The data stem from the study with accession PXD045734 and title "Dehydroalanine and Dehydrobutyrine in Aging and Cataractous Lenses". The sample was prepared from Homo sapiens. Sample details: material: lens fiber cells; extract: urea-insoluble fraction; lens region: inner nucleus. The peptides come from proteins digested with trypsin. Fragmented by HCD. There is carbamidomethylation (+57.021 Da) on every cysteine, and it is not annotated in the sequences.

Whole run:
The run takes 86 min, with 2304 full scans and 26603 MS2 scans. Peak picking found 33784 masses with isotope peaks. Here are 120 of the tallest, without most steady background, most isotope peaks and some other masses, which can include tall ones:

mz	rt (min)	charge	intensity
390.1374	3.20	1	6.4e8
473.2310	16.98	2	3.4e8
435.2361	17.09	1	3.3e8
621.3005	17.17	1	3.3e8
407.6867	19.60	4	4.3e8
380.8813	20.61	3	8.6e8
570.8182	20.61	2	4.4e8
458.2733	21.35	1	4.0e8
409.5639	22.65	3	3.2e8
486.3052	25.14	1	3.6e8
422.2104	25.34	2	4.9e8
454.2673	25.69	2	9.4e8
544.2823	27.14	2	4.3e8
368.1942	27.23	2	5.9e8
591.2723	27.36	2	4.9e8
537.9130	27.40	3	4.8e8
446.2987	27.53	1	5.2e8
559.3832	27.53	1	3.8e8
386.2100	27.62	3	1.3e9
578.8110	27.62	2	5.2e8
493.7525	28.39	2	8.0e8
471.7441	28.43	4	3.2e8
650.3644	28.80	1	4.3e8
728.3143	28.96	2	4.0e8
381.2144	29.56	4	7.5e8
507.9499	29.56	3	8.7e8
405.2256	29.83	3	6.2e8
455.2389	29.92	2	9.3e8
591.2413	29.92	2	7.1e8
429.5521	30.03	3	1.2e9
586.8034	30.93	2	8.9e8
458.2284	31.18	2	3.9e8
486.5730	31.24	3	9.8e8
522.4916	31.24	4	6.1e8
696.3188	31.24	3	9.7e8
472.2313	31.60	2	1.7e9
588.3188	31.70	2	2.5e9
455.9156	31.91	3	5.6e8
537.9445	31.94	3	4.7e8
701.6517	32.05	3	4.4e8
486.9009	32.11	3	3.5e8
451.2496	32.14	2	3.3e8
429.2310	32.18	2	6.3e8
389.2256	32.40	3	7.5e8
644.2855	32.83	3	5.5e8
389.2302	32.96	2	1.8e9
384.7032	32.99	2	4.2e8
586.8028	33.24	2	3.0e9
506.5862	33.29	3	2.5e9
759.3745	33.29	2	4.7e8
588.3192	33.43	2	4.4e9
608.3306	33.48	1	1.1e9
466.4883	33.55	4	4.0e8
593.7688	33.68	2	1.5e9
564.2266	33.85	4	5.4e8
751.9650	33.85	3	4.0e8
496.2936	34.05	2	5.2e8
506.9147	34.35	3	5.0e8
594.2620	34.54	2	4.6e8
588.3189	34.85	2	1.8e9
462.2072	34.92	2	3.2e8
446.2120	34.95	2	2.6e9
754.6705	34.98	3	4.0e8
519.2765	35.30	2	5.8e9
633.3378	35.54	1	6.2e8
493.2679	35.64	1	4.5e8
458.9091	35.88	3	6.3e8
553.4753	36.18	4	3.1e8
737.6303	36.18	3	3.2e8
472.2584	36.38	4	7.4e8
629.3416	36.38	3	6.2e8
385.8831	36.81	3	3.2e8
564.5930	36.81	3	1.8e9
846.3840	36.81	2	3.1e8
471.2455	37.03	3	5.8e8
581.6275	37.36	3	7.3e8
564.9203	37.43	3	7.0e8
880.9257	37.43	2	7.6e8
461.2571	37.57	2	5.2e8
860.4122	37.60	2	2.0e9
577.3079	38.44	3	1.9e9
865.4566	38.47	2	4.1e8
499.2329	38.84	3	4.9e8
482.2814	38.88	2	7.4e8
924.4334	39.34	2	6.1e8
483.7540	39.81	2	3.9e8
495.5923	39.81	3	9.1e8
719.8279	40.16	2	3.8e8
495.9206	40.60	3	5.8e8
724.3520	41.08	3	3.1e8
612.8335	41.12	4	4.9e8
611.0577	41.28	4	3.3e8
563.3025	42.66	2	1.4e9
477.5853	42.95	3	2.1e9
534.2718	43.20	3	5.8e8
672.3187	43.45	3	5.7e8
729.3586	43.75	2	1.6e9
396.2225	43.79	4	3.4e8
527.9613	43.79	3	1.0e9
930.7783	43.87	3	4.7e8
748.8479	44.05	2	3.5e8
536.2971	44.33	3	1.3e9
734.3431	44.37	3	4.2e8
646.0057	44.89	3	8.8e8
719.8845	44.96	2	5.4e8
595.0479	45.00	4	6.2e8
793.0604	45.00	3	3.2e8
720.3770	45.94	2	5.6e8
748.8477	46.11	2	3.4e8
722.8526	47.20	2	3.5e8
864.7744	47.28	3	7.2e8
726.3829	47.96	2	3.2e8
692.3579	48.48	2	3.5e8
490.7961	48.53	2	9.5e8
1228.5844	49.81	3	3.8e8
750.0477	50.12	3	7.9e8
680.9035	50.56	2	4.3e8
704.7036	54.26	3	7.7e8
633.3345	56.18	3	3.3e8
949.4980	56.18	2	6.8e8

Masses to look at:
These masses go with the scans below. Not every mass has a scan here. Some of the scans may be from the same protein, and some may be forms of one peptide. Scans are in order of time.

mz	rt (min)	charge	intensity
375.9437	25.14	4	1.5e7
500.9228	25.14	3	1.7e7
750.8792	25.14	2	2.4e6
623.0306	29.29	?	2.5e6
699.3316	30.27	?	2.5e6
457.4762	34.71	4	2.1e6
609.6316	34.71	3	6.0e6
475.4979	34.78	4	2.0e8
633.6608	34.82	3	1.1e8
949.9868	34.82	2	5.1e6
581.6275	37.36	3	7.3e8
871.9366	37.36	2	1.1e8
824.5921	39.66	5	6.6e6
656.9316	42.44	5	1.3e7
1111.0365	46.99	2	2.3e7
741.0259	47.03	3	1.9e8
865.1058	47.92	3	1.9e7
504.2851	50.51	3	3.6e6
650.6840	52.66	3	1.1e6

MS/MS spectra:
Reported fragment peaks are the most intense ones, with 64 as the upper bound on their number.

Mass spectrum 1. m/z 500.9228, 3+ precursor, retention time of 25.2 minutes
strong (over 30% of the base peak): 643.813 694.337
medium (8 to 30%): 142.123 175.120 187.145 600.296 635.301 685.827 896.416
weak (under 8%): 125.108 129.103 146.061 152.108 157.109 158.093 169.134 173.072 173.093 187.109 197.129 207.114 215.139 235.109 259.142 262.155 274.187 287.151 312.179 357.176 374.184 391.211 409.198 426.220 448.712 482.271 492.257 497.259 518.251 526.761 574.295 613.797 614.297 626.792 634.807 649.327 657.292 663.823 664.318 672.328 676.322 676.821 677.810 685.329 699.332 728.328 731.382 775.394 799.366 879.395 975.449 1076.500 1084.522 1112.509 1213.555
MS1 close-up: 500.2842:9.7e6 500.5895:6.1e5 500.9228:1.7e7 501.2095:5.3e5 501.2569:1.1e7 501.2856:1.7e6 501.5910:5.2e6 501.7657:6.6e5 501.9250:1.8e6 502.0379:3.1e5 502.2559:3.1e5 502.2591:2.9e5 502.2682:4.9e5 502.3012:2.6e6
Likeliest peptide: LTSFRPAACANHR
Certainty: very high
Peak assignments: y(1)-H2O at 157.109, y(1)-NH3 at 158.093, y(1) at 175.120, a(2) at 187.145, b(2)-H2O at 197.129, int(SF-CO) at 207.114, b(2) at 215.139, int(SF) at 235.109, y(2) at 312.179, int(SFR) at 391.211, y(3)-NH3 at 409.198, y(3) at 426.220, y(8)²⁺ at 448.712, int(TSFR) at 492.257, y(4) at 497.259, y(9)-NH3²⁺ at 518.251, y(9)²⁺ at 526.761, y(10)²⁺ at 600.296, y(11)-H2O²⁺ at 634.807, y(11)-NH3²⁺ at 635.301, y(11)²⁺ at 643.813, y(5) at 657.292, b(12)²⁺ at 663.823, y(12)-H2O²⁺ at 685.329, y(12)-NH3²⁺ at 685.827, y(12)²⁺ at 694.337, y(6) at 728.328, y(7) at 799.366, y(8)-NH3 at 879.395, y(8) at 896.416

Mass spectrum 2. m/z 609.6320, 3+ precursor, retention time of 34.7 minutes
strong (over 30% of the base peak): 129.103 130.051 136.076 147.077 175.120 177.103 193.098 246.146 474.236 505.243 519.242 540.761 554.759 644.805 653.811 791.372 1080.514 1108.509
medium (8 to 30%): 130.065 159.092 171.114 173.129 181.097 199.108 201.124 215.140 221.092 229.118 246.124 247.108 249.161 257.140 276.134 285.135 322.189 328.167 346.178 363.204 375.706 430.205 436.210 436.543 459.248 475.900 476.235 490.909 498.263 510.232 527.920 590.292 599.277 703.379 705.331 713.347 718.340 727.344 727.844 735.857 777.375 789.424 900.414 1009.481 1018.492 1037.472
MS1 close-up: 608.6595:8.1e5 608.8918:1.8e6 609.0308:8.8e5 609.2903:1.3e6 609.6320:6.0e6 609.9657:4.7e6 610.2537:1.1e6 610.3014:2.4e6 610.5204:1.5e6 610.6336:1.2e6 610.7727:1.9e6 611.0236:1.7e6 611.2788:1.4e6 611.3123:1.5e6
Likeliest peptide: HFREWGSHAPTFQVQ
Certainty: very high
Peak assignments: y(1)-NH3 at 130.051, y(1) at 147.077, W immonium at 159.092, int(PT-CO) at 171.114, int(PT-H2O) at 181.097, int(PT) at 199.108, y(2)-NH3 at 229.118, y(2) at 246.146, a(2) at 257.140, int(FQ) at 276.134, b(2) at 285.135, int(PTF-H2O) at 328.167, int(PTF) at 346.178, int(PTFQ) at 474.236, b(8)-H2O²⁺ at 510.232, b(8)²⁺ at 519.242, b(9)²⁺ at 554.759, b(11)-H2O²⁺ at 644.805, b(11)²⁺ at 653.811, b(12)-H2O²⁺ at 718.340, b(12)²⁺ at 727.344, b(12)²⁺ M+1 at 727.844, b(13)²⁺ at 791.372, b(7) at 900.414, a(8) at 1009.481, b(8) at 1037.472, a(9) at 1080.514, b(9) at 1108.509

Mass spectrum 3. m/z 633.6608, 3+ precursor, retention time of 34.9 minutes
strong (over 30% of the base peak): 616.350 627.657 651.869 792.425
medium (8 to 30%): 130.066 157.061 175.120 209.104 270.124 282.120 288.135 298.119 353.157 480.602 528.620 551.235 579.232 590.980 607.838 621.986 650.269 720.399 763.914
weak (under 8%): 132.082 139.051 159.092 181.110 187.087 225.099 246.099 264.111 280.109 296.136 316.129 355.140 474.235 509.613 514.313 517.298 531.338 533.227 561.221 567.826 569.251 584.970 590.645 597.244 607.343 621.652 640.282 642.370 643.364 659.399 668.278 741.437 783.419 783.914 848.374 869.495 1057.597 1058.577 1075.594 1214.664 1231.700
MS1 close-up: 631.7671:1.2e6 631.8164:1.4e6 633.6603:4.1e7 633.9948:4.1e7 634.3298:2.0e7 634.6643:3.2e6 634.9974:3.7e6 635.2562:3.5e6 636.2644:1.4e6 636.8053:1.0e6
Likeliest peptide: EWGSHAPTFQVQSIRR
Certainty: very high
Peak assignments: W immonium at 159.092, y(1) at 175.120, int(HA-CO) at 181.110, int(HA) at 209.104, int(SH) at 225.099, int(GSH-H2O) at 264.111, int(GSH) at 282.120, a(2) at 288.135, int(SHA) at 296.136, b(2)-H2O at 298.119, b(2) at 316.129, int(GSHA) at 353.157, b(3)-H2O at 355.140, int(PTFQ) at 474.235, y(13)³⁺ at 509.613, y(4)-NH3 at 514.313, y(8)²⁺ at 517.298, y(14)³⁺ at 528.620, y(4) at 531.338, y(9)²⁺ at 567.826, a(5) at 569.251, b(5)-H2O at 579.232, y(15)³⁺ at 590.645, y(15)³⁺ M+1 at 590.980, b(5) at 597.244, y(10)-H2O²⁺ at 607.343, y(10)-NH3²⁺ at 607.838, y(10)²⁺ at 616.350, precursor-H2O³⁺ at 627.657, a(6) at 640.282, y(5)-NH3 at 642.370, b(6)-H2O at 650.269, y(11)²⁺ at 651.869, y(5) at 659.399, b(6) at 668.278, y(12)²⁺ at 720.399, y(6)-NH3 at 741.437, y(13)²⁺ at 763.914, y(14)-H2O²⁺ at 783.419, y(14)-NH3²⁺ at 783.914, y(14)²⁺ at 792.425, b(8)-H2O at 848.374, y(7)-NH3 at 869.495, y(10)-NH3 at 1214.664, y(10) at 1231.700

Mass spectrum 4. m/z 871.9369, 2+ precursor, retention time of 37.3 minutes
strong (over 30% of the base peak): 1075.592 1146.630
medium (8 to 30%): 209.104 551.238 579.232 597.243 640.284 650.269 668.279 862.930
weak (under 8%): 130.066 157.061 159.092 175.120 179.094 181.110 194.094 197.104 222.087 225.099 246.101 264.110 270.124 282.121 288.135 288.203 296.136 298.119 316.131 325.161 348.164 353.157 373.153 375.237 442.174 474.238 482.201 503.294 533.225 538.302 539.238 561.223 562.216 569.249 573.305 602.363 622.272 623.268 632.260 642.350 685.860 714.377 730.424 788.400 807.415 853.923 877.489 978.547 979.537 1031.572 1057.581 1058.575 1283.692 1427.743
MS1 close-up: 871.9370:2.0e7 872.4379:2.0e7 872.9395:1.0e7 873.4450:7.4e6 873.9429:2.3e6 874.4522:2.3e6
Relative to scan 3, this peptide measures about 156.10 Da lighter. Recurring here: that scan's b(2), b(5), b(6) and y(1). Shifted by that mass, divided by the ion's charge: scan 3's y(4) to 375.237 (y(3) here), y(5) to 503.294 (y(4) here), y(10) to 1075.592 (y(9) here), y(10)²⁺ to 538.302 (y(9)²⁺ here), y(12)²⁺ to 642.350 (y(11)²⁺ here).
Likeliest peptide: EWGSHAPTFQVQSIR
Certainty: very high
Peak assignments: W immonium at 159.092, y(1) at 175.120, int(HA-CO) at 181.110, int(SH-CO) at 197.104, int(HA) at 209.104, int(SH) at 225.099, int(GSH-H2O) at 264.110, int(GSH) at 282.121, a(2) at 288.135, y(2) at 288.203, int(SHA) at 296.136, b(2)-H2O at 298.119, b(2) at 316.131, int(GSHA) at 353.157, b(3) at 373.153, y(3) at 375.237, b(4)-H2O at 442.174, int(PTFQ) at 474.238, y(4) at 503.294, y(9)²⁺ at 538.302, a(5) at 569.249, int(PTFQV) at 573.305, b(5)-H2O at 579.232, b(5) at 597.243, y(5) at 602.363, a(6) at 640.284, y(11)²⁺ at 642.350, b(6)-H2O at 650.269, b(6) at 668.279, y(12)²⁺ at 685.860, y(13)²⁺ at 714.377, y(6) at 730.424, y(14)²⁺ at 807.415, precursor-H2O²⁺ at 862.930, y(7) at 877.489, y(8) at 978.547, y(9)-H2O at 1057.581, y(9)-NH3 at 1058.575, y(9) at 1075.592, y(10) at 1146.630, y(11) at 1283.692, y(13) at 1427.743

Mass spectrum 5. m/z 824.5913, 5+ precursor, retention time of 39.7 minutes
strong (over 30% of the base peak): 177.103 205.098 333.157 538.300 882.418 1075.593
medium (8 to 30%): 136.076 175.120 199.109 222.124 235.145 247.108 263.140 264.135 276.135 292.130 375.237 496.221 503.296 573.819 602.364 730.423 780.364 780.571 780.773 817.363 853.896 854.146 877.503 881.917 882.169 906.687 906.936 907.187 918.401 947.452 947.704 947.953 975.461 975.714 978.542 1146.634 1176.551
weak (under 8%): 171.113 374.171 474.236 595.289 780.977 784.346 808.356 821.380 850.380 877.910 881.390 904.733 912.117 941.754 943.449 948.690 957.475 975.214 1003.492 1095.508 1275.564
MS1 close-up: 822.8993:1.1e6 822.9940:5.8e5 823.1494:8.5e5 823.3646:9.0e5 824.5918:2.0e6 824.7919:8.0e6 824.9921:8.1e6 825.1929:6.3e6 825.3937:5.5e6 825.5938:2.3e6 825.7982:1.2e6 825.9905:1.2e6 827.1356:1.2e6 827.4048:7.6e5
Relative to scan 4, the neutral mass is about 2376.06 Da heavier. Shared peaks include that scan's y(3), y(4), y(5), y(6), y(8), y(9), y(9)²⁺ and y(10).
Likeliest peptide: GFQYVLECDHHSGDYKHFREWGSHAPTFQVQSIR
Certainty: high
Peak assignments: Y immonium at 136.076, int(PT-CO) at 171.113, y(1) at 175.120, a(2) at 177.103, int(PT) at 199.109, b(2) at 205.098, int(YV-CO) at 235.145, int(YV) at 263.140, int(QY-CO) at 264.135, int(FQ) at 276.135, int(QY) at 292.130, b(3) at 333.157, y(3) at 375.237, int(PTFQ) at 474.236, b(4) at 496.221, y(4) at 503.296, y(9)²⁺ at 538.300, y(10)²⁺ at 573.819, b(5) at 595.289, y(5) at 602.364, y(6) at 730.423, y(24)³⁺ at 957.475, y(8) at 978.542, y(9) at 1075.593, y(10) at 1146.634

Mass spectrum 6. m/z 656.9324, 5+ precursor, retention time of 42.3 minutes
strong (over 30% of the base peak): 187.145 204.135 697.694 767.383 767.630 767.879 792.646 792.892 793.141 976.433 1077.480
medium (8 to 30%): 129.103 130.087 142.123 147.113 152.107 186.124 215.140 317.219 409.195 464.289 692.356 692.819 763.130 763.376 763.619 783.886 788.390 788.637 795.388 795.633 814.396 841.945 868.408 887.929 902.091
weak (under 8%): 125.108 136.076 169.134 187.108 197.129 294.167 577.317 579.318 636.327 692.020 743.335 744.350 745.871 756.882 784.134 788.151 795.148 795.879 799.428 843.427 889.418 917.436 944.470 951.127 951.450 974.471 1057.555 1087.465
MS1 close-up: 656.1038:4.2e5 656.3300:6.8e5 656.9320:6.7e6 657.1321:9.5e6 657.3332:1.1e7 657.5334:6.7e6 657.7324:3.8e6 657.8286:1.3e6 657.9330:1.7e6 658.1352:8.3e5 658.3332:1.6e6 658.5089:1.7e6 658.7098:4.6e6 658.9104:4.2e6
Likeliest peptide: LTSFRPAACAN[Deamidated]HRDSRLTIFEQEN[Deamidated]FLGK
Certainty: low
Alternative assignments: LTSFRPAACANHRDSRLTIFEQEN[Deamidated]FLGK with an M+1 precursor [very low]
Deamidation and a 13C precursor both add about 1 Da.
Peak assignments for the first candidate: y(1)-H2O at 129.103, y(1)-NH3 at 130.087, y(1) at 147.113, y(2)-H2O at 186.124, y(2)-NH3 at 187.108, a(2) at 187.145, b(2)-H2O at 197.129, y(2) at 204.135, b(2) at 215.140, b(5)-H2O²⁺ at 294.167, y(3) at 317.219, int(N[Deamidated]HR) at 409.195, y(4) at 464.289, y(5) at 579.318, y(17)³⁺ at 697.694, y(14)²⁺ at 841.945

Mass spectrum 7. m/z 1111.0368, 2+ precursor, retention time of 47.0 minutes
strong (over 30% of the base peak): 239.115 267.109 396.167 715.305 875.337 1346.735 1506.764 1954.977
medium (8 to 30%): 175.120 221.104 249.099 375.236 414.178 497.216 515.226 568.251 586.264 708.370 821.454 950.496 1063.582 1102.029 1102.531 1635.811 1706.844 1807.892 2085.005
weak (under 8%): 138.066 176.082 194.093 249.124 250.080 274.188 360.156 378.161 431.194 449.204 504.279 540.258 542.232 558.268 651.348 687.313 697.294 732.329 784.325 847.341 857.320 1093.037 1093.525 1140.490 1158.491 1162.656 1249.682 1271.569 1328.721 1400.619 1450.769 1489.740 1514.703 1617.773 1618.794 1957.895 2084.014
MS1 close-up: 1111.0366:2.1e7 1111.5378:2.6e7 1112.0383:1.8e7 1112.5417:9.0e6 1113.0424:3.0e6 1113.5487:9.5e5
Likeliest peptide: HEFTAECPSVLELGFETVR
Certainty: very high
Peak assignments: y(1) at 175.120, a(2) at 239.115, b(2)-H2O at 249.099, int(FT) at 249.124, b(2) at 267.109, y(2) at 274.188, y(3) at 375.236, b(3)-H2O at 396.167, b(3) at 414.178, int(EFTA) at 449.204, b(4)-H2O at 497.216, y(4) at 504.279, b(4) at 515.226, a(5) at 558.268, b(5)-H2O at 568.251, b(5) at 586.264, y(5) at 651.348, a(6) at 687.313, b(6)-H2O at 697.294, y(6) at 708.370, b(6) at 715.305, y(7) at 821.454, a(7) at 847.341, b(7)-H2O at 857.320, b(7) at 875.337, y(8) at 950.496, y(9) at 1063.582, precursor-H2O²⁺ at 1102.029, precursor-NH3²⁺ at 1102.531, b(10)-H2O at 1140.490, b(10) at 1158.491, y(10) at 1162.656, y(11) at 1249.682, b(11) at 1271.569, y(12)-H2O at 1328.721, y(12) at 1346.735, b(12) at 1400.619, y(13)-NH3 at 1489.740, y(13) at 1506.764, y(14)-NH3 at 1618.794, y(14) at 1635.811, y(15) at 1706.844, y(16) at 1807.892, y(17) at 1954.977, y(18) at 2084.014, y(18) M+1 at 2085.005

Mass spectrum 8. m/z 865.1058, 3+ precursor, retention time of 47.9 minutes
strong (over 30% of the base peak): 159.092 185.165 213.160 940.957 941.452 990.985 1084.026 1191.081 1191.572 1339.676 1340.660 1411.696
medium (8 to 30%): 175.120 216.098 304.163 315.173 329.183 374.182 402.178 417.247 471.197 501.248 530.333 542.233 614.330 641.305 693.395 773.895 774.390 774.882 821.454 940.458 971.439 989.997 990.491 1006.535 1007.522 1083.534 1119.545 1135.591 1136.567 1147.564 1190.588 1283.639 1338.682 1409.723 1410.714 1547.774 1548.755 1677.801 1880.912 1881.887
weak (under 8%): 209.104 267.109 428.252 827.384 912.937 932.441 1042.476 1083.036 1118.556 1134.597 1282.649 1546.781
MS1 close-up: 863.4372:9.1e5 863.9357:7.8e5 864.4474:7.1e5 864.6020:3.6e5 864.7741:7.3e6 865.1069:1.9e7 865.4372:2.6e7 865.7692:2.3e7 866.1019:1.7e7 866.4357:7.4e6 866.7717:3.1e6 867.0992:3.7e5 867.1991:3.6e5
Likeliest peptide: VLSGAWVGFEHAGFQGQ[Deamidated]QYILER
Certainty: moderate
Alternative assignments: VLSGAWVGFEHAGFQ[Deamidated]GQQYILER [very low]
Positional isomers that this scan does not fully resolve.
Peak assignments for the first candidate: W immonium at 159.092, y(1) at 175.120, a(2) at 185.165, int(HA) at 209.104, b(2) at 213.160, int(SGA) at 216.098, int(EH) at 267.109, y(2) at 304.163, int(LSGA) at 329.183, int(SGAW) at 402.178, y(3) at 417.247, b(5) at 428.252, y(4) at 530.333, b(6) at 614.330, y(5) at 693.395, y(13)²⁺ at 774.390, y(6) at 821.454, y(16)-NH3²⁺ at 932.441, y(16)²⁺ at 940.957, y(16)²⁺ M+1 at 941.452, y(17)²⁺ at 990.491, y(17)²⁺ M+1 at 990.985, y(8) at 1007.522, y(18)²⁺ at 1083.534, y(18)²⁺ M+1 at 1084.026, y(9)-NH3 at 1118.556, y(9) at 1135.591, b(21)-H2O²⁺ at 1136.567, y(20)²⁺ at 1147.564, y(21)²⁺ at 1191.081, y(21)²⁺ M+1 at 1191.572, y(10) at 1282.649, y(11) at 1339.676, y(12) at 1410.714, y(13) at 1547.774, y(16) at 1880.912

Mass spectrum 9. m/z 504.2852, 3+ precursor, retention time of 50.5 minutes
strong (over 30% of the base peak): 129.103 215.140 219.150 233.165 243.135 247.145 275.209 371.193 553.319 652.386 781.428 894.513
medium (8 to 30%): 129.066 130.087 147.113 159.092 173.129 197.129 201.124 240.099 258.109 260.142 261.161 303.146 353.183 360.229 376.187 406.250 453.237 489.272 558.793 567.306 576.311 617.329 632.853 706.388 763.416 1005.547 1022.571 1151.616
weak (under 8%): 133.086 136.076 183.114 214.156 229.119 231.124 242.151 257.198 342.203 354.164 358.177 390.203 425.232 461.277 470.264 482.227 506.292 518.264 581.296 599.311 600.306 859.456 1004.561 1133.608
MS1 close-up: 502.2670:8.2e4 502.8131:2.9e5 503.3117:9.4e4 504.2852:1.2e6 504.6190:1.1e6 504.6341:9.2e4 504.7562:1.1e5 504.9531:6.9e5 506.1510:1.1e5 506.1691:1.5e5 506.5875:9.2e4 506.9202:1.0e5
Likeliest peptide: VFLQ[Deamidated]QLEVFMKK
Certainty: very high
Peak assignments: y(1)-H2O at 129.103, y(1)-NH3 at 130.087, y(1) at 147.113, int(EV-CO) at 201.124, int(QL-CO) at 214.156, int(LQ[Deamidated]-CO) at 215.140, a(2) at 219.150, int(EV) at 229.119, int(FL-CO) at 233.165, int(QL) at 242.151, int(LQ[Deamidated]) at 243.135, b(2) at 247.145, y(2)-H2O at 257.198, int(Q[Deamidated]Q) at 258.109, int(MK) at 260.142, int(FL) at 261.161, y(2) at 275.209, int(LEV) at 342.203, int(EVF-H2O) at 358.177, b(3) at 360.229, int(LQ[Deamidated]Q) at 371.193, int(EVF) at 376.187, int(FLQ[Deamidated]) at 390.203, y(3) at 406.250, a(4) at 461.277, int(QLEV) at 470.264, b(4) at 489.272, int(FLQ[Deamidated]Q) at 518.264, y(4) at 553.319, y(9)-H2O²⁺ at 567.306, y(9)²⁺ at 576.311, b(5)-NH3 at 600.306, b(5) at 617.329, y(10)²⁺ at 632.853, y(5) at 652.386, y(11)²⁺ at 706.388, y(6)-H2O at 763.416, y(6) at 781.428, b(7) at 859.456, y(7) at 894.513, y(8)-H2O at 1004.561, y(8)-NH3 at 1005.547, y(8) at 1022.571, y(9)-H2O at 1133.608, y(9) at 1151.616

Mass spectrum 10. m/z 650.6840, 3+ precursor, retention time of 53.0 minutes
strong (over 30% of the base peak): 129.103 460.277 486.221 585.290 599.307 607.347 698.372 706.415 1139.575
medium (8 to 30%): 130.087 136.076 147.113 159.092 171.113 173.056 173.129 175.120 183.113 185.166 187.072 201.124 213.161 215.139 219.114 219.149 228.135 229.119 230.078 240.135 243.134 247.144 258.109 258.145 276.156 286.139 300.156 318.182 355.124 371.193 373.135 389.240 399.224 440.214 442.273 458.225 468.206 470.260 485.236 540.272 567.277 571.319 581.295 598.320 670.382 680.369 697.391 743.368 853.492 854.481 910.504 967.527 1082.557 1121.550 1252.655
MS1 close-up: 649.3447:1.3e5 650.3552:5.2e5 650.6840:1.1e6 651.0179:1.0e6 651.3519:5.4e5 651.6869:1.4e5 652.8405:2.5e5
Likeliest peptide: LN[Deamidated]AGEIVIGDGGFVFALEK
Certainty: high
Peak assignments: y(1)-H2O at 129.103, y(1)-NH3 at 130.087, y(1) at 147.113, int(IG) at 171.113, int(GD) at 173.056, int(IV-CO) at 185.166, int(N[Deamidated]A) at 187.072, a(2) at 201.124, int(IV) at 213.161, int(EI-CO) at 215.139, int(FA) at 219.114, int(FV-CO) at 219.149, b(2) at 229.119, int(GDG) at 230.078, int(EI) at 243.134, int(FV) at 247.144, int(AGE) at 258.109, y(2)-H2O at 258.145, y(2) at 276.156, int(IGD) at 286.139, b(3) at 300.156, int(VFA) at 318.182, int(AGEI) at 371.193, int(N[Deamidated]AGE) at 373.135, y(3) at 389.240, int(GEIV) at 399.224, a(5) at 458.225, y(4) at 460.277, b(5)-H2O at 468.206, b(5) at 486.221, b(6)-H2O at 581.295, b(6) at 599.307, y(5) at 607.347, a(7) at 670.382, b(7)-H2O at 680.369, b(7) at 698.372, y(6) at 706.415, y(7) at 853.492, y(8) at 910.504, y(9) at 967.527, y(10) at 1082.557, y(11) at 1139.575, y(12) at 1252.655

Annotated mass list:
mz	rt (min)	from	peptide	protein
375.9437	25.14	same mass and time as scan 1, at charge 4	LTSFRPAACANHR	CRYBA4
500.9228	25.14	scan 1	LTSFRPAACANHR	CRYBA4
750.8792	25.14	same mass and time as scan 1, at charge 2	LTSFRPAACANHR	CRYBA4
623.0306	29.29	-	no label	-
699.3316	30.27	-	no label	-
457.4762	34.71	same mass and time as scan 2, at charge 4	HFREWGSHAPTFQVQ	CRYBA4
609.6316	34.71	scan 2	HFREWGSHAPTFQVQ	CRYBA4
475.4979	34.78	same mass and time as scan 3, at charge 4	EWGSHAPTFQVQSIRR	CRYBA4
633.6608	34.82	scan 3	EWGSHAPTFQVQSIRR	CRYBA4
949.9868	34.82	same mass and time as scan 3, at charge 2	EWGSHAPTFQVQSIRR	CRYBA4
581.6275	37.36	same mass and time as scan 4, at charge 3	EWGSHAPTFQVQSIR	CRYBA4
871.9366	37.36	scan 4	EWGSHAPTFQVQSIR	CRYBA4
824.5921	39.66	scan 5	GFQYVLECDHHSGDYKHFREWGSHAPTFQVQSIR	CRYBA4
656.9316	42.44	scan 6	LTSFRPAACAN[Deamidated]HRDSRLTIFEQEN[Deamidated]FLGK (uncertain)	CRYBA4, if the peptide is right
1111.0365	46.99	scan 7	HEFTAECPSVLELGFETVR	CRYBA4
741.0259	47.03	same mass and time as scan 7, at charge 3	HEFTAECPSVLELGFETVR	CRYBA4
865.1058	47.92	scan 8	VLSGAWVGFEHAGFQGQ[Deamidated]QYILER (site uncertain)	CRYBA4
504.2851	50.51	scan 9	VFLQ[Deamidated]QLEVFMKK	BHMT
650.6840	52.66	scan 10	LN[Deamidated]AGEIVIGDGGFVFALEK	BHMT

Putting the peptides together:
- Scans 1, 2, 3, 4, 5, 7 and 8: 7 peptides of Beta-crystallin A4 (CRYBA4, P53673). These scans cover residues 27-45, 49-71, 91-103 and 159-193 of its 196 residues. Scan 6 may belong here too.
- Scans 9 and 10: 2 peptides of Betaine--homocysteine S-methyltransferase 1 (BHMT, Q93088). These scans cover residues 17-35 and 140-151 of its 406 residues.